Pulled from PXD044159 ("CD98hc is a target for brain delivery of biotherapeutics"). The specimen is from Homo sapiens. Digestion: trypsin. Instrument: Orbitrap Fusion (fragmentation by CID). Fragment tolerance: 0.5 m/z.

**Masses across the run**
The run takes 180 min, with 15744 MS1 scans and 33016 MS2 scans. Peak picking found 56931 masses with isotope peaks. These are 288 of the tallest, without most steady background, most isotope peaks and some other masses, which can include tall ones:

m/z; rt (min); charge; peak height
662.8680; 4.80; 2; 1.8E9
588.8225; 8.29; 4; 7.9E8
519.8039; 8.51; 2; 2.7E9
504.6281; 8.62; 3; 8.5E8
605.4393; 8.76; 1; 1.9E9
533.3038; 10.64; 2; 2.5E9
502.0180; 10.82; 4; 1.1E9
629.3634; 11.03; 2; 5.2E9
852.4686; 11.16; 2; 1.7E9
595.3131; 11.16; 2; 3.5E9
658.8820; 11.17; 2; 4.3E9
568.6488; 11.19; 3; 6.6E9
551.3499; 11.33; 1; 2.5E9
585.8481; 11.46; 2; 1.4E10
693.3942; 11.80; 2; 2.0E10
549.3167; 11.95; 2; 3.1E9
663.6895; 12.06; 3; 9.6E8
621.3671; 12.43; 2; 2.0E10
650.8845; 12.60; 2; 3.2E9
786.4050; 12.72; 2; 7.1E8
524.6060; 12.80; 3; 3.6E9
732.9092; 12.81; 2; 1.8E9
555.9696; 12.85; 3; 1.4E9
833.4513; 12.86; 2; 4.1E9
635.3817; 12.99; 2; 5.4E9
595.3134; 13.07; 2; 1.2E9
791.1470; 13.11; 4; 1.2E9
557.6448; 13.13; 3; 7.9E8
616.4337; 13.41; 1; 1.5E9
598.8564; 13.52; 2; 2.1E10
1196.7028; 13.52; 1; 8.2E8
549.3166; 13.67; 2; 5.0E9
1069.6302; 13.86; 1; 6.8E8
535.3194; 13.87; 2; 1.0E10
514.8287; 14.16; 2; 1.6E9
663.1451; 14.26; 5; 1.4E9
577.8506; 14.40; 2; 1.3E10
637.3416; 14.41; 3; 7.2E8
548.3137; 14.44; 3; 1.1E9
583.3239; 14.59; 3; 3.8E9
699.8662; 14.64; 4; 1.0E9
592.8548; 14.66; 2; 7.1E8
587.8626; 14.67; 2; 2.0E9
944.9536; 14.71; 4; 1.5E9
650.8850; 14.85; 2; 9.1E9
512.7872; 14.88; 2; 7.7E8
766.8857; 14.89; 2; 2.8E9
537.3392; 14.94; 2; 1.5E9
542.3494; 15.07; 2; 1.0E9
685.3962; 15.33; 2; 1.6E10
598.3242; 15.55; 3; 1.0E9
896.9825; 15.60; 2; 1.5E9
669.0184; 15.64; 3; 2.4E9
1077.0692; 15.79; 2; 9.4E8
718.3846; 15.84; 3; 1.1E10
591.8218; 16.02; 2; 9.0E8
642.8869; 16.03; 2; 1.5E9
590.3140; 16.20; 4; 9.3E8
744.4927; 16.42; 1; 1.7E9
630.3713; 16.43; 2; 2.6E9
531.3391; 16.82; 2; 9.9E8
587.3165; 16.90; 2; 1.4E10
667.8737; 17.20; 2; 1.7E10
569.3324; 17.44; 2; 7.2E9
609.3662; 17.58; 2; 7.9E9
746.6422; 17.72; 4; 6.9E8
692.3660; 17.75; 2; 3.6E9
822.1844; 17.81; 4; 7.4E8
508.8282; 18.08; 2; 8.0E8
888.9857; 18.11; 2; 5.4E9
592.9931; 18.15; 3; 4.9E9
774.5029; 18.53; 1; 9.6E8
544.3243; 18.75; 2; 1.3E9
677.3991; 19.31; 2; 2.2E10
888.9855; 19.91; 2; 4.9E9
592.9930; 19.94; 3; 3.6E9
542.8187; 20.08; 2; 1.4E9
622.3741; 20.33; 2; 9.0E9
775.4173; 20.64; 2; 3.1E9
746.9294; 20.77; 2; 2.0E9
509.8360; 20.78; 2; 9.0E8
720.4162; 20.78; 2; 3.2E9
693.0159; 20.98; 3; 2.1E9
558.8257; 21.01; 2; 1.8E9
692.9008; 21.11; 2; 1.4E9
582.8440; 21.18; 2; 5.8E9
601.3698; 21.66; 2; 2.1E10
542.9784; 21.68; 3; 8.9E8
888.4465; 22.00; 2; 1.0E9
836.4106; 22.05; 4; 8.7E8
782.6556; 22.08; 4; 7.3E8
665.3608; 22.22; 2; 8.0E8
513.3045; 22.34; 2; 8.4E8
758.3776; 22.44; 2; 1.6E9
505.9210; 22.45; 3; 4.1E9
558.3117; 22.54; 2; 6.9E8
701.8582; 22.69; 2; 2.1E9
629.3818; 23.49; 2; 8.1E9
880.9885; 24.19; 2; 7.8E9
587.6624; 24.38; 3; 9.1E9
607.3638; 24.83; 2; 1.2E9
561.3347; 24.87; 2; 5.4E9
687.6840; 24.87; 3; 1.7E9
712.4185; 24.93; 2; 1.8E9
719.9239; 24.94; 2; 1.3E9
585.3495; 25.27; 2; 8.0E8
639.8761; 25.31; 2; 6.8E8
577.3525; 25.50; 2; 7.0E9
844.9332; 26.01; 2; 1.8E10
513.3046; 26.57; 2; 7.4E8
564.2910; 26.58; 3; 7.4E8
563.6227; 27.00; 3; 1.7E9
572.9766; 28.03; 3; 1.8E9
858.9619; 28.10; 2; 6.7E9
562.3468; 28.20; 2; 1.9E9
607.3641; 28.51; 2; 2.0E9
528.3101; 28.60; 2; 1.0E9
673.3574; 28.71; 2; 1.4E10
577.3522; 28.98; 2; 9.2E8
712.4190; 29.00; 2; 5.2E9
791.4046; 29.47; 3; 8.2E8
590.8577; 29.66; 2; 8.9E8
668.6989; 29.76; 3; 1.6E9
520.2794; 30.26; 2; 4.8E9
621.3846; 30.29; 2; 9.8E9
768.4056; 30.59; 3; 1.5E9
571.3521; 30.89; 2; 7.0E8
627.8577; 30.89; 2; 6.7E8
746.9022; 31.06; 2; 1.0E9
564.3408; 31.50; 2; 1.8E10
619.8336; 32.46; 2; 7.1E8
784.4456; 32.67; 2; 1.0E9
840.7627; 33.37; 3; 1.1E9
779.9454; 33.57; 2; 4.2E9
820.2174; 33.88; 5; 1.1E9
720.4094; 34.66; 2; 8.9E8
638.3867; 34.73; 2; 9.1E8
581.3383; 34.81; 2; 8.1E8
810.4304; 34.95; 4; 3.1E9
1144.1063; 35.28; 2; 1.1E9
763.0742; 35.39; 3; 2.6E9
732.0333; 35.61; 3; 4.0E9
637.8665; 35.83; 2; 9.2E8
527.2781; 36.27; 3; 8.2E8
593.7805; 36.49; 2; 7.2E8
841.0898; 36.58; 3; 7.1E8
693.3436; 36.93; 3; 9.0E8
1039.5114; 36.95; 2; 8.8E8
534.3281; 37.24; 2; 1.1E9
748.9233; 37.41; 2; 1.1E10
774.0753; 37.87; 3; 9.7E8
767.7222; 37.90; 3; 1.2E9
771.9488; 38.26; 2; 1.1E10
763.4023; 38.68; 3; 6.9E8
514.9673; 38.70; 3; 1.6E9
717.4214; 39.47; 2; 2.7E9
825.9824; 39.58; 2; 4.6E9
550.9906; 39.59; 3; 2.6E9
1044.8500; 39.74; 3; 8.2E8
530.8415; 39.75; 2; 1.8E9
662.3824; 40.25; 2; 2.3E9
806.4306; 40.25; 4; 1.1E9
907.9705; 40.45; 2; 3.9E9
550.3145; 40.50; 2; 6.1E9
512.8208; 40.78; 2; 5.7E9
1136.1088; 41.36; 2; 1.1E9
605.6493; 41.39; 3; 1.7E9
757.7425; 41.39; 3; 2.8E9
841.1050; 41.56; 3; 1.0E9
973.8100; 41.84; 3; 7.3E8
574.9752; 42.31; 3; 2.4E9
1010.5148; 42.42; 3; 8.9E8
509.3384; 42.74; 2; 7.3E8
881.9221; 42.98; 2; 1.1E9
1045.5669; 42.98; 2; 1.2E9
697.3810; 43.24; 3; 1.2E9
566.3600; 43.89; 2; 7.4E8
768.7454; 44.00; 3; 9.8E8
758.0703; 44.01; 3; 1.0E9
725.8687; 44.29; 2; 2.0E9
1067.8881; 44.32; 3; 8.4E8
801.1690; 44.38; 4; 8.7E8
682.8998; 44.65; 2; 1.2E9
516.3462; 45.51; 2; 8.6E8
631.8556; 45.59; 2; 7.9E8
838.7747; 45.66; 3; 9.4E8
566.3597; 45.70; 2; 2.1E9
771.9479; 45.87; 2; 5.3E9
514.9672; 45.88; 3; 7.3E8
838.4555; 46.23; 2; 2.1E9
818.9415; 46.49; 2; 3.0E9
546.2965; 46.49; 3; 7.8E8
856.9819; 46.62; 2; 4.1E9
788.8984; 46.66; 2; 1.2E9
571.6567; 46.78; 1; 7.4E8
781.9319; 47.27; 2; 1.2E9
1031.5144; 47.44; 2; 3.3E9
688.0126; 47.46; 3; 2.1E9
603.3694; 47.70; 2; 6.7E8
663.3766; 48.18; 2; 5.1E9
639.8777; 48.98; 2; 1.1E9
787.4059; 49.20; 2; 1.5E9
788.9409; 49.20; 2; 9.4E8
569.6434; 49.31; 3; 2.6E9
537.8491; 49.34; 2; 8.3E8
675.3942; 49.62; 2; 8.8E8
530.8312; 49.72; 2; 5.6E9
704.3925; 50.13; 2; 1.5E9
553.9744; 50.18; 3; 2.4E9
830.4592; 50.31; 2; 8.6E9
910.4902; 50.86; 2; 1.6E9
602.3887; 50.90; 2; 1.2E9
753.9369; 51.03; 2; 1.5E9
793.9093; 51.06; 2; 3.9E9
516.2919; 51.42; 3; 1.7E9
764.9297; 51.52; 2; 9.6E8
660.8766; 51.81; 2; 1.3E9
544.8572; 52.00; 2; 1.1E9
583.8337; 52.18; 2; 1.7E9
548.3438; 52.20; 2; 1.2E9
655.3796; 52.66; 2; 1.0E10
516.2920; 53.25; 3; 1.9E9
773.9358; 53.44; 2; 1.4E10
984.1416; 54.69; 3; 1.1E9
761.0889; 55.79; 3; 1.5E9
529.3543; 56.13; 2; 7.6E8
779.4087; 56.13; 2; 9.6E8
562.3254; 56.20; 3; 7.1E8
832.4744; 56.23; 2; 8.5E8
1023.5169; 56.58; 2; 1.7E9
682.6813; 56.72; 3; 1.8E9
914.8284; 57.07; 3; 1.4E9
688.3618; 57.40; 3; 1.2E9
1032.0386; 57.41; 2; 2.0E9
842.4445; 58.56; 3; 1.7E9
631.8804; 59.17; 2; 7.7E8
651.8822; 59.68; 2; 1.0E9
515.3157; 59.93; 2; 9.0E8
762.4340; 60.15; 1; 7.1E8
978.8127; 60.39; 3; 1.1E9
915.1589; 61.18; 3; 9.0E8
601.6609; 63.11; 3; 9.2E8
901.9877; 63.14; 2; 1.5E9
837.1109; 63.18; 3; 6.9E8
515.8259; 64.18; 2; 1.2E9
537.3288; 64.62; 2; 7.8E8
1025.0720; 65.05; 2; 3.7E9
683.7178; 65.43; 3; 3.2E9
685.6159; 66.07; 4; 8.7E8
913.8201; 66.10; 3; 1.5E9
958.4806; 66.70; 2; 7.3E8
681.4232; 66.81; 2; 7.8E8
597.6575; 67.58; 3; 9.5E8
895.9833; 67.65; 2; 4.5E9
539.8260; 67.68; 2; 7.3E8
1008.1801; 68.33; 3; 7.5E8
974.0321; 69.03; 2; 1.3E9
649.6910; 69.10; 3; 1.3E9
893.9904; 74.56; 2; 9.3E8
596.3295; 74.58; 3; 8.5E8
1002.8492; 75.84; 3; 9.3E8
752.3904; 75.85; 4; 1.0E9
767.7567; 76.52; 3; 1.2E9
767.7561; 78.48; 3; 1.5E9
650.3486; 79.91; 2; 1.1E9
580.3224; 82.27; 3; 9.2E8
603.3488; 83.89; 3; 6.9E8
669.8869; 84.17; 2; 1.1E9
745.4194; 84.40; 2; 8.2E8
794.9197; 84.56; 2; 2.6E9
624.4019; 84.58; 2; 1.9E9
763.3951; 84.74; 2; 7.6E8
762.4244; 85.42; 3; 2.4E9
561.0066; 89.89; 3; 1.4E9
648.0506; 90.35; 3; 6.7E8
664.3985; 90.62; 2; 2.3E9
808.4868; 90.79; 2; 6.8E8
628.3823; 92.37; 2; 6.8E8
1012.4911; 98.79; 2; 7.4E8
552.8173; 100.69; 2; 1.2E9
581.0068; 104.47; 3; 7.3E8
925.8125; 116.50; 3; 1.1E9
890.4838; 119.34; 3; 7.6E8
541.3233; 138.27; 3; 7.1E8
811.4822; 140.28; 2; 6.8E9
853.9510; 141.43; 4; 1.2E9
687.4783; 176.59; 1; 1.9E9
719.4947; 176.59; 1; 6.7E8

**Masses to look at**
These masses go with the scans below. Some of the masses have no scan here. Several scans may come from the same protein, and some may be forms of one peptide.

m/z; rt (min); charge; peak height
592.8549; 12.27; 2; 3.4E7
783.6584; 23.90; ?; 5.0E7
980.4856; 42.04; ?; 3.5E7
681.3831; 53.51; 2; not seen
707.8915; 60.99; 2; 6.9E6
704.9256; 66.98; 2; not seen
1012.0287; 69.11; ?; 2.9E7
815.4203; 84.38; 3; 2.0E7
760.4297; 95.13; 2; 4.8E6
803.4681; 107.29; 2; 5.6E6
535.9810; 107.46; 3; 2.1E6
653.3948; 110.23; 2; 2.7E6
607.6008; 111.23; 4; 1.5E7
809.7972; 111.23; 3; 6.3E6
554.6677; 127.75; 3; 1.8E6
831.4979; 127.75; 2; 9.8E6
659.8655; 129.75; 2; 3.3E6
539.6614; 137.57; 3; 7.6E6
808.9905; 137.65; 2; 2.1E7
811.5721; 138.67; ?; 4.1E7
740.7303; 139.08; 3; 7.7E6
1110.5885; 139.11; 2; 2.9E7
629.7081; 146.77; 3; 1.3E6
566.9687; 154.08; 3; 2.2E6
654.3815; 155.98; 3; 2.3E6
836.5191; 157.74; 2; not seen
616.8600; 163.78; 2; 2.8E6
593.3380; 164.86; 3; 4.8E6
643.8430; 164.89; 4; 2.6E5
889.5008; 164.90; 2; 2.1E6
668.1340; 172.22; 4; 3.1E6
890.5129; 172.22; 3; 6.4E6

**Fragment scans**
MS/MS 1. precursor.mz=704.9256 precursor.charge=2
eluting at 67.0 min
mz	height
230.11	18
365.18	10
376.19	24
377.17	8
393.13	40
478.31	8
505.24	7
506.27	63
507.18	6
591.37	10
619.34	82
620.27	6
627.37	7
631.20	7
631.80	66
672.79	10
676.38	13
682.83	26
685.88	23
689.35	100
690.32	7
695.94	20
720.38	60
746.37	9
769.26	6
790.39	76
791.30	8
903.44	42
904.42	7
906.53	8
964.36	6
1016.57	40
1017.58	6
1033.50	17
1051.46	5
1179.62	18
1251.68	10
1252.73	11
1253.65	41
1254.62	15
Ranking:
#1 (tmt)-YLITPSEK(tmt), high
Protein: Syntaxin-binding protein 1 (STXBP1, P61764)
Assignments: y4 = 689.35, b3 = 619.34, y5 = 790.39, b2 = 506.27, b4 = 720.38, y6 = 903.44, b1 = 393.13, y7 = 1016.57, y1 = 376.19, prec-H2O++ = 695.94, b7 = 1033.50, a1 = 365.18, a3 = 591.37, y5 M+1 = 791.30, a2 = 478.31, y1 M+1 = 377.17, y4 M+1 = 690.32, y2 = 505.24, y7 M+1 = 1017.58, b2 M+1 = 507.18, b3 M+1 = 620.27

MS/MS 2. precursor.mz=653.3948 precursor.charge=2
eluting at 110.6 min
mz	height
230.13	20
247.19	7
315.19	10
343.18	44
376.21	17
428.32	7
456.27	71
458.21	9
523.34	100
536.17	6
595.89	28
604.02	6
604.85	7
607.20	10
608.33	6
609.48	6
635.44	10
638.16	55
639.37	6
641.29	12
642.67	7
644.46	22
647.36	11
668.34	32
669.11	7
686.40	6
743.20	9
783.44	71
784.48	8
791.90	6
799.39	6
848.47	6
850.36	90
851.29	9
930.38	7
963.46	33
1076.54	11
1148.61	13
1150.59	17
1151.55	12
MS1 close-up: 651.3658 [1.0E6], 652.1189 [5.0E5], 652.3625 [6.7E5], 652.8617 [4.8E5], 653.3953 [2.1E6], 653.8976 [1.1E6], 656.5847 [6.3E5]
Ranking:
#1 (tmt)-LLPDDFK(tmt), medium
#2 (tmt)-LIPDDFK(tmt), very low
The sequence fits with Ile and with Leu.
Protein: Phosphatidylinositol 5-phosphate 4-kinase type-2 gamma (PIP4K2C, Q8TBX8) (or a close relative)
Assignments (best match): y2 = 523.34, y5 = 850.36, b2 = 456.27, b5 = 783.44, y3 = 638.16, b1 = 343.18, y6 = 963.46, b4 = 668.34, prec-H2O++ = 644.46, y1 = 376.21, a1 = 315.19, y5 M+1 = 851.29, b5 M+1 = 784.48, a2 = 428.32, b6 = 930.38

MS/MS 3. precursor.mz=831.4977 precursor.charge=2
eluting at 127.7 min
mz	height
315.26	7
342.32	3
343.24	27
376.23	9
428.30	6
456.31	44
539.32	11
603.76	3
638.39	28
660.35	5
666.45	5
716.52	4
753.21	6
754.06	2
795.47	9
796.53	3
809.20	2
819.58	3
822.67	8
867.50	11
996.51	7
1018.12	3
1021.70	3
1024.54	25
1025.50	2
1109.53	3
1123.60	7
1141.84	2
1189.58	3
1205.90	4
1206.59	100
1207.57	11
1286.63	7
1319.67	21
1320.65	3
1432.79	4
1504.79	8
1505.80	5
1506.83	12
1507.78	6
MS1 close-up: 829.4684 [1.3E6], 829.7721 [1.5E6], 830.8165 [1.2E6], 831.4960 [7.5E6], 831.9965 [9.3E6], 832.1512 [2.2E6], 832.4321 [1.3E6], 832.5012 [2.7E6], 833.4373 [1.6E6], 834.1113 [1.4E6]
Ranking:
#1 (tmt)-LLPIENDVYK(tmt), high
Protein: Syntaxin-binding protein 1 (STXBP1, P61764)
Assignments: y8 = 1206.59, b2 = 456.31, y3 = 638.39, b1 = 343.24, b7 = 1024.54, y9 = 1319.67, y5 = 867.50, y2 = 539.32, y8 M+1 = 1207.57, b5 = 795.47, y1 = 376.23, prec-H2O++ = 822.67, a1 = 315.26, b9 = 1286.63, b8 = 1123.60, a2 = 428.30, y9++ = 660.35, b4 = 666.45, y7 = 1109.53, b5 M+1 = 796.53, y9 M+1 = 1320.65, y8++ = 603.76, y8-NH3 = 1189.58, b7 M+1 = 1025.50

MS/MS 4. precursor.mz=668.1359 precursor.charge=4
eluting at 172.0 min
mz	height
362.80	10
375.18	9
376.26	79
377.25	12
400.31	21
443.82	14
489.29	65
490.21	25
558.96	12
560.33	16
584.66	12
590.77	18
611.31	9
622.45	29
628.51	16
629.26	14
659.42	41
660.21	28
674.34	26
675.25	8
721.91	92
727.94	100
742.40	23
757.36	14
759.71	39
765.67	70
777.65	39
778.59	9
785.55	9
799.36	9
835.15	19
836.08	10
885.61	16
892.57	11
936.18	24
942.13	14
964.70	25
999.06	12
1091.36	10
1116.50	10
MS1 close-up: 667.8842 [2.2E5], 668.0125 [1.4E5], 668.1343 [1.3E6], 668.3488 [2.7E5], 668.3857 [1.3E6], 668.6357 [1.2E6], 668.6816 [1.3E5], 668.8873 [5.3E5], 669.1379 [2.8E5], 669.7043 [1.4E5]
Ranking:
#1 (tmt)-LGAASLGSDDPETQVVLINAIK(tmt), high
Protein: Talin-2 (TLN2, Q9Y4G6)
Assignments: y1 = 376.26, y2 = 489.29, y12++ = 777.65, y4 = 674.34, y16++ = 964.70, y2 M+1 = 490.21, y15++ = 936.18, b6 = 742.40, b2 = 400.31, y13++ = 835.15, y3 = 560.33, b16++ = 885.61, b17++ = 942.13, b5 = 629.26, y1 M+1 = 377.25, y14++ = 892.57, b10 = 1116.50, b7 = 799.36, b5-H2O = 611.31, y4 M+1 = 675.25

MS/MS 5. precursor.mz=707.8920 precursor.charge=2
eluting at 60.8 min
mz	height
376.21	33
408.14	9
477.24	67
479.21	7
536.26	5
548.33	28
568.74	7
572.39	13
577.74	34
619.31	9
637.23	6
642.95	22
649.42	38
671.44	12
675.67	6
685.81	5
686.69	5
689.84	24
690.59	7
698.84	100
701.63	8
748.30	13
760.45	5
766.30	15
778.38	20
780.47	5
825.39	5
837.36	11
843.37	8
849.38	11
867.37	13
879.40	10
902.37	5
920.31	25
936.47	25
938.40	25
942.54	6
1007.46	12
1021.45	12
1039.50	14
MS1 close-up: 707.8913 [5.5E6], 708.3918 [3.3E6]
Ranking:
#1 IFFAGTETATK(tmt), high
Protein: Amine oxidase [flavin-containing] A (MAOA, P21397)
Assignments: prec-H2O++ = 698.84, y2 = 477.24, y4 = 649.42, y9++ = 577.74, y1 = 376.21, y3 = 548.33, y7 = 936.47, b9-H2O = 920.31, b9 = 938.40, y5 = 778.38, b7 = 766.30, b10 = 1039.50, b7-H2O = 748.30, b8 = 867.37, y8 = 1007.46, b10-H2O = 1021.45, b8-H2O = 849.38, y6 = 879.40, b6-H2O = 619.31, b3 = 408.14, y9-H2O++ = 568.74, b4 = 479.21, b6 = 637.23, b5 = 536.26, y5-H2O = 760.45

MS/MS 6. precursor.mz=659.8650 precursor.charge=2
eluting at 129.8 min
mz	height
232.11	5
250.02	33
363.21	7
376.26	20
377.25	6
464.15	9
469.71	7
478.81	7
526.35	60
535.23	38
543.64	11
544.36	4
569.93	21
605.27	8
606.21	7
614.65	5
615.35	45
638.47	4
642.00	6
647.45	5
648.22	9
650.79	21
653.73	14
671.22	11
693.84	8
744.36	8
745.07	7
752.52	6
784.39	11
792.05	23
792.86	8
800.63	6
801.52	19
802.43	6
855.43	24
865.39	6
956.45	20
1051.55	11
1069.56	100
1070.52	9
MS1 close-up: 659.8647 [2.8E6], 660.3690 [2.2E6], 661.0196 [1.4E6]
Ranking:
#1 (tmt)-LAEQIATLC(cam)A, high
Protein: Syntaxin-binding protein 1 (STXBP1, P61764)
Assignments: b8 = 1069.56, y5 = 535.23, y2 = 250.02, b6 = 855.43, prec-H2O++ = 650.79, b7 = 956.45, b5 = 784.39, b8-H2O = 1051.55, b4 = 671.22, b8 M+1 = 1070.52, y4 = 464.15, y6 = 648.22, y3 = 363.21, y2-H2O = 232.11

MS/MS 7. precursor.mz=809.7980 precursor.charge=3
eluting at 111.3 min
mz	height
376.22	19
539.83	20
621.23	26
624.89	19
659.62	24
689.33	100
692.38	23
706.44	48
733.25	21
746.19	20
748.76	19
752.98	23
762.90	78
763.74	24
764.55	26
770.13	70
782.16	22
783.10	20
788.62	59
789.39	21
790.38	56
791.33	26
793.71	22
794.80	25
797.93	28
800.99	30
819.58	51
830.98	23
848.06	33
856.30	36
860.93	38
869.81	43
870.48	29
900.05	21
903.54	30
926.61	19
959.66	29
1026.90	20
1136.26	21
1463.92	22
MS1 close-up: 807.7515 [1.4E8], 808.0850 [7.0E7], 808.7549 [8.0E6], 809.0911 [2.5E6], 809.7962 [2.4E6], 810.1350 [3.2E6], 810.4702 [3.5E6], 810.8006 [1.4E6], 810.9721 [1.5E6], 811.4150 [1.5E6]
Relative to scan 1, the neutral mass is about 1018.54 Da heavier. Recurring here: scan 1's y1, y4, y5 and y6.
Ranking:
#1 RREPLPSLEAVYLITPSEK(tmt), fairly high
Protein: Syntaxin-binding protein 1 (STXBP1, P61764)
Assignments: y4 = 689.33, b13++ = 762.90, y5 = 790.38, b14++ = 819.58, b12++ = 706.44, b15++ = 869.81, b15-H2O++ = 860.93, y6 = 903.54, y5 M+1 = 791.33, y13-H2O++ = 830.98, y18++ = 1136.26, b9++ = 539.83, b18++ = 1026.90, b11++ = 624.89, y1 = 376.22

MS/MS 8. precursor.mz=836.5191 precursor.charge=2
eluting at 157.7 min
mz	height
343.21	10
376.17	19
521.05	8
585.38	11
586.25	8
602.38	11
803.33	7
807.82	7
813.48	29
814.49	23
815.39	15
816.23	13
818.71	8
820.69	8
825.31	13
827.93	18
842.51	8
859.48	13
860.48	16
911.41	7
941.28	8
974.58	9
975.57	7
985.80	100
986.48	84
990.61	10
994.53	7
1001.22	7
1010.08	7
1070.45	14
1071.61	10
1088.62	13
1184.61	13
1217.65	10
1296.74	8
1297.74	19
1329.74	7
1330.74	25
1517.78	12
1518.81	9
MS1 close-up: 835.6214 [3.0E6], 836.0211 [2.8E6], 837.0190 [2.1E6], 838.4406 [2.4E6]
Ranking:
#1 (tmt)-ILELDQELIK(tmt), high
Protein: DNA repair protein RAD50 (RAD50, Q92878)
Assignments: b5 = 813.48, y1 = 376.17, y5 = 859.48, y3 = 602.38, b3 = 585.38, b1 = 343.21, y6 = 974.58, b9 = 1296.74, y5-NH3 = 842.51, y9 = 1329.74, y6 M+1 = 975.57

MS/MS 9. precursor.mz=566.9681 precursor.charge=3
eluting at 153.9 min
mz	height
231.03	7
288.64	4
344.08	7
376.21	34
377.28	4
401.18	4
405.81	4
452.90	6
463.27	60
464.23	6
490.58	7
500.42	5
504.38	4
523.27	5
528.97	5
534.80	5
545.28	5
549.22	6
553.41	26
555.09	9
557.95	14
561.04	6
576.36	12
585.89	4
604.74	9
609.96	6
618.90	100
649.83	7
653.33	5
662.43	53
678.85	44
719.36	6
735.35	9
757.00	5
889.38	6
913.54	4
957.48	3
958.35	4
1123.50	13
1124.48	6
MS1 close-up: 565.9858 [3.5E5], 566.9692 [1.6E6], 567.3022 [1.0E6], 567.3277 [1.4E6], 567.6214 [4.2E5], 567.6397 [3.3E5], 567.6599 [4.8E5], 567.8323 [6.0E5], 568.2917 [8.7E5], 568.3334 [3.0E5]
Ranking:
#1 DADVQNFVSFISK(tmt), high
Protein: Enoyl-CoA delta isomerase 1, mitochondrial (ECI1, P42126)
Assignments: b11++ = 618.90, y2 = 463.27, b12++ = 662.43, y1 = 376.21, b10-H2O++ = 553.41, b10 = 1123.50, y3 = 576.36, y9++ = 649.83, y2 M+1 = 464.23, b11-H2O++ = 609.96, b10 M+1 = 1124.48, b8 = 889.38, y11++ = 757.00, y7++ = 528.97, b12-H2O++ = 653.33, y5++ = 405.81, y3++ = 288.64, y1 M+1 = 377.28, y8++ = 585.89, b9-H2O = 958.35, b4 = 401.18

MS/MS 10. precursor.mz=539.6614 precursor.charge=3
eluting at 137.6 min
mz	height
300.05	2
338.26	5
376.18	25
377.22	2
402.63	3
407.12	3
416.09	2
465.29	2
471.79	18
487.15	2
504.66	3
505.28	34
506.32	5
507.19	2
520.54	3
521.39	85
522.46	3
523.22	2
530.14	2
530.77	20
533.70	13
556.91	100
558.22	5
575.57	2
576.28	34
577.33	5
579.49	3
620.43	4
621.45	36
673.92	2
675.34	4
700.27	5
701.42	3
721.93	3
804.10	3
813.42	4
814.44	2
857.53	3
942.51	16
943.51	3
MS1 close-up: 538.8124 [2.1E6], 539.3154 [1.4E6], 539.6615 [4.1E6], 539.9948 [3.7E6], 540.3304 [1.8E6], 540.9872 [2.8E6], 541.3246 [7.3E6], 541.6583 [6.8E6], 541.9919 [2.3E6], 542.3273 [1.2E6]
Ranking:
#1 (tmt)-M(ox)LPLLEVAEK(tmt), high
Protein: Olfactomedin-like protein 3 (OLFML3, Q9NRN5)
Assignments: b8++ = 556.91, b7++ = 521.39, b9++ = 621.45, y3 = 576.28, y2 = 505.28, y1 = 376.18, b6++ = 471.79, b6 = 942.51, prec-H2O+++ = 533.70, y3 M+1 = 577.33, y4++ = 338.26, y3-H2O = 558.22, b4 = 700.27, y2 M+1 = 506.32, b5 = 813.42, y4 = 675.34, y5++ = 402.63, b6 M+1 = 943.51, b5++ = 407.12, b5 M+1 = 814.44

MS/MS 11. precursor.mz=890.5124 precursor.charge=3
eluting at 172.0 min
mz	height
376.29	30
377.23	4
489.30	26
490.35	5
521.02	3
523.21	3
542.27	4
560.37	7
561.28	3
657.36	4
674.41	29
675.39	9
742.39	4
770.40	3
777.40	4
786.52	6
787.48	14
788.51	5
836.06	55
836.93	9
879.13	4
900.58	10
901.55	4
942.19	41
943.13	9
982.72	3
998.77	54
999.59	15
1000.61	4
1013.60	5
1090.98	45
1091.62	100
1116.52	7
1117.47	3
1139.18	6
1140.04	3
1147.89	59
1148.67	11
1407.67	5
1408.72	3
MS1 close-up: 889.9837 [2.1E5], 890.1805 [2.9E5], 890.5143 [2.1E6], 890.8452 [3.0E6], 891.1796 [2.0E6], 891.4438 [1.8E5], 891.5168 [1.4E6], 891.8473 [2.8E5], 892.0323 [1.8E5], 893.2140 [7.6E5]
Same neutral mass as scan 4, in a different charge state and at about the same time. Recurring here: scan 4's b6, b10, b17++, y1, y2, y3 and y4.
Ranking:
#1 (tmt)-LGAASLGSDDPETQVVLINAIK(tmt), fairly high
Protein: Talin-2 (TLN2, Q9Y4G6)
Assignments: b21++ = 1147.89, b15++ = 836.06, b18++ = 998.77, b20++ = 1090.98, b17++ = 942.19, y1 = 376.29, y4 = 674.41, y2 = 489.30, y5 = 787.48, y6 = 900.58, y4 M+1 = 675.39, y3 = 560.37, b10 = 1116.52, b14++ = 786.52, y5 M+1 = 788.51, y2 M+1 = 490.35, y6 M+1 = 901.55, y4-NH3 = 657.36, y1 M+1 = 377.23, b4 = 542.27, b6 = 742.39, y5-NH3 = 770.40, y3 M+1 = 561.28, b10 M+1 = 1117.47

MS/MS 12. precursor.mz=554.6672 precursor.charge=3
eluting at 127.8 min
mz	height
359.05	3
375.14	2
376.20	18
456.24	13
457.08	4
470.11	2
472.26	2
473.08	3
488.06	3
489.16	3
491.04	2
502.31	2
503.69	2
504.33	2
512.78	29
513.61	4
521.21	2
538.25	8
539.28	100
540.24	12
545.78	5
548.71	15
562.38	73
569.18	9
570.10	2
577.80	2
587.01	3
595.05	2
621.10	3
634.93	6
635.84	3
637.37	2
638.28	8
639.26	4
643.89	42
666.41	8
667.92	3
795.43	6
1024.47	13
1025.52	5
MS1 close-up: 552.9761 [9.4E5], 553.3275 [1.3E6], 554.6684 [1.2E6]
The same neutral mass as scan 3, in a different charge state and at about the same time. Shared peaks include scan 3's b2, b4, b5, b7, y1, y2 and y3.
Ranking:
#1 (tmt)-LLPIENDVYK(tmt), high
Protein: Syntaxin-binding protein 1 (STXBP1, P61764)
Assignments: y2 = 539.28, b8++ = 562.38, b9++ = 643.89, b7++ = 512.78, y1 = 376.20, prec-H2O+++ = 548.71, b7 = 1024.47, b2 = 456.24, y2 M+1 = 540.24, b4 = 666.41, y3 = 638.28, b9-H2O++ = 634.93, b5 = 795.43, b7 M+1 = 1025.52, b2 M+1 = 457.08, y3 M+1 = 639.26, b7-H2O++ = 503.69, y2-H2O = 521.21

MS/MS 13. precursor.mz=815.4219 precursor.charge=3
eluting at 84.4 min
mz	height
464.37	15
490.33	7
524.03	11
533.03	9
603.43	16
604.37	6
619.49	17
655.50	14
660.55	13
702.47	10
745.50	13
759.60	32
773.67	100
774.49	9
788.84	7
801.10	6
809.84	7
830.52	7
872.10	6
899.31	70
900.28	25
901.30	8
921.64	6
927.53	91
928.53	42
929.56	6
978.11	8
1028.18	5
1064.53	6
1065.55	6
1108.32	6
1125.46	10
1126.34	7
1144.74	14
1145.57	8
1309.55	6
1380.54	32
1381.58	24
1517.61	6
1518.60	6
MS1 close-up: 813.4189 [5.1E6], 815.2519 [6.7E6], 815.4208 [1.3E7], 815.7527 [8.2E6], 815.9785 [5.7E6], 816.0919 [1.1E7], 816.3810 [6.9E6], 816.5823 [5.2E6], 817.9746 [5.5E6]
Ranking:
#1 (tmt)-C(cam)FC(cam)SDPELAAHPQVLNK(tmt), high
Protein: Neurochondrin (NCDN, Q9UBB6)
Assignments: y12++ = 773.67, y6 = 927.53, b5 = 899.31, y6 M+1 = 928.53, b11++ = 759.60, b10 = 1380.54, b5 M+1 = 900.28, b10 M+1 = 1381.58, b8++ = 619.49, y3 = 603.43, y6++ = 464.37, b9++ = 655.50, y10++ = 660.55, b7 = 1125.46, y4 = 702.47, y7++ = 533.03, b15++ = 978.11, b7 M+1 = 1126.34, y2 = 490.33, y5 = 830.52, b11 = 1517.61, b13++ = 872.10, b11 M+1 = 1518.60, b9 = 1309.55, y3 M+1 = 604.37, y7 = 1064.53, b14++ = 921.64, y16++ = 1028.18

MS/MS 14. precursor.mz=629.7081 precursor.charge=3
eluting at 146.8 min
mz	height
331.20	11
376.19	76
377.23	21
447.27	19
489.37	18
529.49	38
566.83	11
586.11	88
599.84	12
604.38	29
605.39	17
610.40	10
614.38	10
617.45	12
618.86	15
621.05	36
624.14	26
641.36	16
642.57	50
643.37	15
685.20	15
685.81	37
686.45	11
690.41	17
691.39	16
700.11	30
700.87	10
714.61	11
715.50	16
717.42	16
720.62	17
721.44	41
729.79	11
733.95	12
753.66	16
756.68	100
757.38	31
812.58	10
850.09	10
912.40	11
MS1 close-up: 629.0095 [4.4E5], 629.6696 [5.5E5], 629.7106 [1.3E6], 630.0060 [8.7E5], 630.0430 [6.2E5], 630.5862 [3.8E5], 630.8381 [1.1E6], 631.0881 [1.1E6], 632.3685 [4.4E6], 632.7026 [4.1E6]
Ranking:
#1 (tmt)-LPSSSEQVILDLK(tmt), fairly high
Protein: Protein MTSS 1 (MTSS1, O43312)
Assignments: b12++ = 756.68, b9++ = 586.11, y1 = 376.19, b10++ = 642.57, y7++ or b8++ = 529.49, b11++ = 700.11, y3 = 604.38, y1 M+1 = 377.23, y2 = 489.37, y4 = 717.42, b4 = 614.38

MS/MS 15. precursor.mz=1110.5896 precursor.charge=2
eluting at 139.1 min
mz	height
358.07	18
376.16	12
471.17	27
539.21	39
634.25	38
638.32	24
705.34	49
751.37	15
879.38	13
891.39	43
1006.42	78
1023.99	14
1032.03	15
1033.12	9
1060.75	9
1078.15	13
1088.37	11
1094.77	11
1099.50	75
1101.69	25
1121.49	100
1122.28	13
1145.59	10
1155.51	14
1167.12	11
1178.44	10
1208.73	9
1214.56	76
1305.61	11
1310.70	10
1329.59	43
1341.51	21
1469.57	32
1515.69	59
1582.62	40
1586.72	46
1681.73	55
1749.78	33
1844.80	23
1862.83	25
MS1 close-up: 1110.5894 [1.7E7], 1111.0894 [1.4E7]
Ranking:
#1 (tmt)-QLYAWDDGYQIVYK(tmt), high
Protein: Olfactomedin-like protein 3 (OLFML3, Q9NRN5)
Assignments: b7 = 1121.49, b6 = 1006.42, y8 = 1214.56, y7 = 1099.50, y10 = 1515.69, b12 = 1681.73, b4 = 705.34, y11 = 1586.72, y9 = 1329.59, b5 = 891.39, b11 = 1582.62, y2 = 539.21, b3 = 634.25, y12 = 1749.78, b10 = 1469.57, b2 = 471.17, prec-H2O++ = 1101.69, y13 = 1862.83, y3 = 638.32, b13 = 1844.80, b9 = 1341.51, b1 = 358.07, y4 = 751.37, y5 = 879.38, y1 = 376.16, b8 = 1178.44

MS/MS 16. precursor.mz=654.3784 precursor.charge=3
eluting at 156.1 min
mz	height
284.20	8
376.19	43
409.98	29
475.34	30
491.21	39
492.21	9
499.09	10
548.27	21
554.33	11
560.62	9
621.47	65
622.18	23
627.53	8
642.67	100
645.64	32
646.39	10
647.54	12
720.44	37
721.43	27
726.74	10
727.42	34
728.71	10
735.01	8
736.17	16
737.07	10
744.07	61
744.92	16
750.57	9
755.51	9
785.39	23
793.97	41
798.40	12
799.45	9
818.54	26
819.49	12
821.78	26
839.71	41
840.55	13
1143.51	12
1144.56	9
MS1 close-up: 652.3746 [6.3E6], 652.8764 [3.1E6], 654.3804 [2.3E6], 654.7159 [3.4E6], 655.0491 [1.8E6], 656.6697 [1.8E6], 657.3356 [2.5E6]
Ranking:
#1 AIVPILLDANVSTYDK(tmt), low
#2 (tmt)-GIGELVSEEPFVVK(tmt), very low
Different peptides fit this precursor.
Protein: Syntaxin-binding protein 1 (STXBP1, P61764), if the peptide is right
Assignments (best match): y9++ = 621.47, y1 = 376.19, y13++ = 839.71, y2 = 491.21, b7 = 720.44, b13-H2O++ = 645.64, b14++ = 736.17, b11++ = 560.62, y4 = 755.51, y2 M+1 = 492.21, b3 = 284.20

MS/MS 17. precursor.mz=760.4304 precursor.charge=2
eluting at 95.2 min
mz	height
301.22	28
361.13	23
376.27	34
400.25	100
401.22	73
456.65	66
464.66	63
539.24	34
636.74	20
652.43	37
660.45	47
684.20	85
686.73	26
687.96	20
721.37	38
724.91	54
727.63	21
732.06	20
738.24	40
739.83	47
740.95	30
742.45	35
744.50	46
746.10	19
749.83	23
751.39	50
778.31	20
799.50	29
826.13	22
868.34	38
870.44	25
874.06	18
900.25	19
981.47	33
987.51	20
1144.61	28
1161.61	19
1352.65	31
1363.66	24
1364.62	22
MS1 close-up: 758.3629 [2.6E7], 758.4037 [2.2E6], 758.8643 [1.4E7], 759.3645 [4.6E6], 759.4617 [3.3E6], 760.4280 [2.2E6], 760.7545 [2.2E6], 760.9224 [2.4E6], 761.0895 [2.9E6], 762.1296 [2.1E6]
Ranking:
#1 (tmt)-EQYAFLYK(tmt), high
Protein: Deoxyribonuclease gamma (DNASE1L3, Q13609)
Assignments: y4++ = 400.25, prec-H2O++ = 751.39, b4 = 721.37, b5 = 868.34, y3 = 652.43, y1 = 376.27, y2 = 539.24, b6 = 981.47, y4 = 799.50, b7 = 1144.61, y5 = 870.44, y7 = 1161.61

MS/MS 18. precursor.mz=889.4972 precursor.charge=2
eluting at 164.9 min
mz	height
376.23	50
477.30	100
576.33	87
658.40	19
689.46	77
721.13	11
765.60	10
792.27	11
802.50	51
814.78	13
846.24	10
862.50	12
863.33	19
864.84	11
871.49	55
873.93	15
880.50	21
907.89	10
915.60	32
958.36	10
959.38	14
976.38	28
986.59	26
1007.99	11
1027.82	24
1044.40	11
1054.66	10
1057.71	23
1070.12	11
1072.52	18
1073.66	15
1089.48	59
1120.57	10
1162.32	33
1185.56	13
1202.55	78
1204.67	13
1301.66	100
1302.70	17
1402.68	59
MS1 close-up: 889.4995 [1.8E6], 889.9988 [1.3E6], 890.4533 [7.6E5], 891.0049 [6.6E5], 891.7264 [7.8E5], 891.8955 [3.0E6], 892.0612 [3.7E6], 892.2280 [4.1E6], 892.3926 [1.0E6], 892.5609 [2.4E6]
Ranking:
#1 NDSEQFAALLLVTK(tmt), high
Protein: Neurochondrin (NCDN, Q9UBB6)
Assignments: b12 = 1301.66, y2 = 477.30, y3 = 576.33, b11 = 1202.55, y4 = 689.46, b10 = 1089.48, b13 = 1402.68, y5 = 802.50, y1 = 376.23, y6 = 915.60, b9 = 976.38, y7 = 986.59, y8 = 1057.71, prec-H2O++ = 880.50, b8 = 863.33, b10-NH3 = 1072.52, b12 M+1 = 1302.70, b10-NH3 M+1 = 1073.66, b9-NH3 = 959.38, y9 = 1204.67, b11-NH3 = 1185.56, b6 = 721.13, b7 = 792.27, b9-H2O = 958.36, b8-NH3 = 846.24

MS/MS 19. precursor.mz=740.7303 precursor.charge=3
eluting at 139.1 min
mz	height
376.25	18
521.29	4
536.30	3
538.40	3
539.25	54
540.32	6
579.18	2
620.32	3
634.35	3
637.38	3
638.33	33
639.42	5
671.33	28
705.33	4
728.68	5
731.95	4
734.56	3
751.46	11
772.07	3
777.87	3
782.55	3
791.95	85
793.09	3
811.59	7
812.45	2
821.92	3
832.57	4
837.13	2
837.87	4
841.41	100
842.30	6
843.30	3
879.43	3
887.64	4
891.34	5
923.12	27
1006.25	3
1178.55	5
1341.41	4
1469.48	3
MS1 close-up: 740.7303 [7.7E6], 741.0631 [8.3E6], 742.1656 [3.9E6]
The same neutral mass as scan 15, in a different charge state and at about the same time. Recurring here: that scan's b5, b8, b10, y1, y2, y3, y4 and y5.
Ranking:
#1 (tmt)-QLYAWDDGYQIVYK(tmt), high
Protein: Olfactomedin-like protein 3 (OLFML3, Q9NRN5)
Assignments: b12++ = 841.41, b11++ = 791.95, y2 = 539.25, y3 = 638.33, b9++ = 671.33, b13++ or y13-H2O++ = 923.12, y1 = 376.25, y4 = 751.46, y2 M+1 = 540.32, y3 M+1 = 639.42, b8 = 1178.55, b5 = 891.34, y2-H2O = 521.29, b4 = 705.33, b3 = 634.35, b10 = 1469.48, y5 = 879.43, y3-H2O = 620.32

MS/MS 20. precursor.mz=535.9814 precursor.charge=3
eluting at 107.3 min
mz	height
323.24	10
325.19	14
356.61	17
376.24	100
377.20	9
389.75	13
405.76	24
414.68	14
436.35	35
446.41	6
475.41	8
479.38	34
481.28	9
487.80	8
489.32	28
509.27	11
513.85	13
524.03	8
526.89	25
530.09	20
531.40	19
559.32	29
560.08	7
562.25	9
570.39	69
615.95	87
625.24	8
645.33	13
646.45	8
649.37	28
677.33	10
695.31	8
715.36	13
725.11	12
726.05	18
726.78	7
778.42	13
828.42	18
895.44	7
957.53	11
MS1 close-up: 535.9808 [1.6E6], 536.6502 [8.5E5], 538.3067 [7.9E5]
Ranking:
#1 (tmt)-ALEATIEC(cam)IK(tmt), high
Protein: Talin-2 (TLN2, Q9Y4G6)
Assignments: y1 = 376.24, b9++ = 615.95, b7++ = 479.38, b8++ = 559.32, y2 = 489.32, y3 = 649.37, b6-H2O++ = 405.76, prec-H2O+++ = 530.09, b6 = 828.42, b6++ = 414.68, y3++ = 325.19, y4 = 778.42, b5 = 715.36, y4++ = 389.75, b7 = 957.53, y1 M+1 = 377.20, y6-H2O++ = 487.80, y5++ = 446.41

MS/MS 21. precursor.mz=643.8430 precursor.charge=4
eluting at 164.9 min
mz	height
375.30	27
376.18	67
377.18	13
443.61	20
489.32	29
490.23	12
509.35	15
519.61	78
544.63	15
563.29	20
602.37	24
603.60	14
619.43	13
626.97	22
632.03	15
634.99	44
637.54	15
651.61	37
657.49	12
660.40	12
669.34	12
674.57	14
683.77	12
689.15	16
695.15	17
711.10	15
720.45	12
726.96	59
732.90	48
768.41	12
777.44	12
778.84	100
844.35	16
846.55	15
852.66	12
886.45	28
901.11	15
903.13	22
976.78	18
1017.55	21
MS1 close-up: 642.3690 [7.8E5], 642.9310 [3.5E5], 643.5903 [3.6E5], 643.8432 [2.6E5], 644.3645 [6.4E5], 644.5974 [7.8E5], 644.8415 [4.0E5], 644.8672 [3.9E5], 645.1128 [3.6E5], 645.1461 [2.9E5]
Ranking: unknown

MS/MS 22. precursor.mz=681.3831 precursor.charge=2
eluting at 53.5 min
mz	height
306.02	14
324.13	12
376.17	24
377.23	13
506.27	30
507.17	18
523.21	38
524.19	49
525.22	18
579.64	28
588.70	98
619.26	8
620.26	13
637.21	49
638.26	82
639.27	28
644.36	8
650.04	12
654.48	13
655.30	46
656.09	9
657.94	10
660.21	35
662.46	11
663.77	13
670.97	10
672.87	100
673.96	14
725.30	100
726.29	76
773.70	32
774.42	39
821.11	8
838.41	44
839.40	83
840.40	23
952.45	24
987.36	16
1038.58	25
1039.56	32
Ranking:
#1 SVHSLISDFK(tmt), high
Protein: Syntaxin-binding protein 1 (STXBP1, P61764)
Assignments: y4 = 725.30, y8++ = 588.70, b8 = 839.40, y3 = 638.26, b6 = 637.21, b5 = 524.19, y5 = 838.41, y2 = 523.21, y2-NH3 or b5-H2O = 506.27, y3 M+1 = 639.27, y7 = 1038.58, y1 = 376.17, b8 M+1 = 840.40, b5 M+1 = 525.22, b3-H2O = 306.02, y3-H2O = 620.26, b3 = 324.13, b6-H2O = 619.26

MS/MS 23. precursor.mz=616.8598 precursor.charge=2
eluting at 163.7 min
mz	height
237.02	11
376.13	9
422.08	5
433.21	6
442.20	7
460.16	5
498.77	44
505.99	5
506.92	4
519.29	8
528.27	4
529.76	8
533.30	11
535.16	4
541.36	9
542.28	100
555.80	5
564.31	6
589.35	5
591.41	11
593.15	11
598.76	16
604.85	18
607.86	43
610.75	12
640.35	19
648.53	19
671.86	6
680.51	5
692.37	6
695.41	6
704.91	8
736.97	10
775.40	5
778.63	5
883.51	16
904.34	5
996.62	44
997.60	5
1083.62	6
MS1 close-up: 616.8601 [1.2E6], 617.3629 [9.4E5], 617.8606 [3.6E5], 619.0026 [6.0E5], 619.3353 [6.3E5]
Ranking:
#1 (tmt)-VLVVDQLSM, high
Protein: Syntaxin-binding protein 1 (STXBP1, P61764)
Assignments: b7 = 996.62, prec-H2O++ = 607.86, b4 = 640.35, b6 = 883.51, y2 = 237.02, y5 = 593.15, b3 = 541.36, b2 = 442.20, y6 = 692.37, b8 = 1083.62, b7 M+1 = 997.60, y8 = 904.34, y4-H2O = 460.16

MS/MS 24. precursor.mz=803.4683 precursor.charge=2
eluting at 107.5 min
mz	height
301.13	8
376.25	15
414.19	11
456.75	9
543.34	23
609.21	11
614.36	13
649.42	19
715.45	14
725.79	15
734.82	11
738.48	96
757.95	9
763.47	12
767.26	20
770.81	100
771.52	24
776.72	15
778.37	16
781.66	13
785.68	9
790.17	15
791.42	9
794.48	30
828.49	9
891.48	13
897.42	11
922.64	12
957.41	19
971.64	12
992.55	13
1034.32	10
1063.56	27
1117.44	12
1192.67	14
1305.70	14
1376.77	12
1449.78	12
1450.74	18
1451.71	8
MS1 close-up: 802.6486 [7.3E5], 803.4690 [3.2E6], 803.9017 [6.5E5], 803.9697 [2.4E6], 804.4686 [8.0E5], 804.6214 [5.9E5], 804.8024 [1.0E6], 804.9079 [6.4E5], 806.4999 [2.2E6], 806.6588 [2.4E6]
The same neutral mass as scan 20, in a different charge state and at about the same time. The peaks in common include that scan's b5, b6, b7, y1, y3 and y4.
Ranking:
#1 (tmt)-ALEATIEC(cam)IK(tmt), high
Protein: Talin-2 (TLN2, Q9Y4G6)
Assignments: prec-H2O++ = 794.48, y7 = 1063.56, b3 = 543.34, b7 = 957.41, y3 = 649.42, y4 = 778.37, y1 = 376.25, y9 = 1305.70, b5 = 715.45, y8 = 1192.67, y6 = 992.55, b4 = 614.36, y5 = 891.48, b8 = 1117.44, b2 = 414.19, b6 = 828.49, b1 = 301.13

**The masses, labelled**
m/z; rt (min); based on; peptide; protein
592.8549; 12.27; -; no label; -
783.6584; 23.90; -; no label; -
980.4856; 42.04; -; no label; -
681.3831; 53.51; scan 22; SVHSLISDFK(tmt); STXBP1
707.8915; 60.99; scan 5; IFFAGTETATK(tmt); MAOA
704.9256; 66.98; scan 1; (tmt)-YLITPSEK(tmt); STXBP1
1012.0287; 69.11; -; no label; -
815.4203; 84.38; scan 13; (tmt)-C(cam)FC(cam)SDPELAAHPQVLNK(tmt); NCDN
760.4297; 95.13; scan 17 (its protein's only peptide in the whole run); (tmt)-EQYAFLYK(tmt); DNASE1L3 (rests on one peptide)
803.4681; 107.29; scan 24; (tmt)-ALEATIEC(cam)IK(tmt); TLN2
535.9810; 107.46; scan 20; (tmt)-ALEATIEC(cam)IK(tmt); TLN2
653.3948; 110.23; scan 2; (tmt)-LLPDDFK(tmt) (I or L uncertain); PIP4K2C (or a close relative)
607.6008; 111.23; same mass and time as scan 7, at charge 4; RREPLPSLEAVYLITPSEK(tmt); STXBP1
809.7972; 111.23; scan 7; RREPLPSLEAVYLITPSEK(tmt); STXBP1
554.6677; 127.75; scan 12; (tmt)-LLPIENDVYK(tmt); STXBP1
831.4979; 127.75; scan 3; (tmt)-LLPIENDVYK(tmt); STXBP1
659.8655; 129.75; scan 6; (tmt)-LAEQIATLC(cam)A; STXBP1
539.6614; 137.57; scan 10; (tmt)-M(ox)LPLLEVAEK(tmt); OLFML3
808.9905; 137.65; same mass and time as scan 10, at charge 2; (tmt)-M(ox)LPLLEVAEK(tmt); OLFML3
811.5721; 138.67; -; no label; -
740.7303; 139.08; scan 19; (tmt)-QLYAWDDGYQIVYK(tmt); OLFML3
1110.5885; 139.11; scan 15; (tmt)-QLYAWDDGYQIVYK(tmt); OLFML3
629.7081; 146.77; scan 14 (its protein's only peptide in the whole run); (tmt)-LPSSSEQVILDLK(tmt); MTSS1 (rests on one peptide)
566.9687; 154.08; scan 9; DADVQNFVSFISK(tmt); ECI1
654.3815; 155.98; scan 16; AIVPILLDANVSTYDK(tmt) (uncertain); STXBP1, if the peptide is right
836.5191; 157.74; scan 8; (tmt)-ILELDQELIK(tmt); RAD50
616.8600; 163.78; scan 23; (tmt)-VLVVDQLSM; STXBP1
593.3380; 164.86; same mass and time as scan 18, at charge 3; NDSEQFAALLLVTK(tmt); NCDN
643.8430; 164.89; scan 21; no label; -
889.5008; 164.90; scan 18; NDSEQFAALLLVTK(tmt); NCDN
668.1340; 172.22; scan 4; (tmt)-LGAASLGSDDPETQVVLINAIK(tmt); TLN2
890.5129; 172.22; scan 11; (tmt)-LGAASLGSDDPETQVVLINAIK(tmt); TLN2

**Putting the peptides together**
- Scans 1, 3, 6, 7, 12, 22 and 23: 6 peptides of Syntaxin-binding protein 1 (STXBP1, P61764). These scans cover residues 30-38, 64-92, 172-181 and 256-265 of its 594 residues. Scan 16 may belong here too.
- Scans 4, 11, 20 and 24: 2 peptides of Talin-2 (TLN2, Q9Y4G6). These scans cover residues 2065-2086 and 2146-2155 of its 2542 residues.
- Scans 10, 15 and 19: 2 peptides of Olfactomedin-like protein 3 (OLFML3, Q9NRN5). These scans cover residues 62-71 and 383-396 of its 406 residues.
- Scans 13 and 18: 2 peptides of Neurochondrin (NCDN, Q9UBB6). These scans cover residues 48-61 and 113-129 of its 729 residues.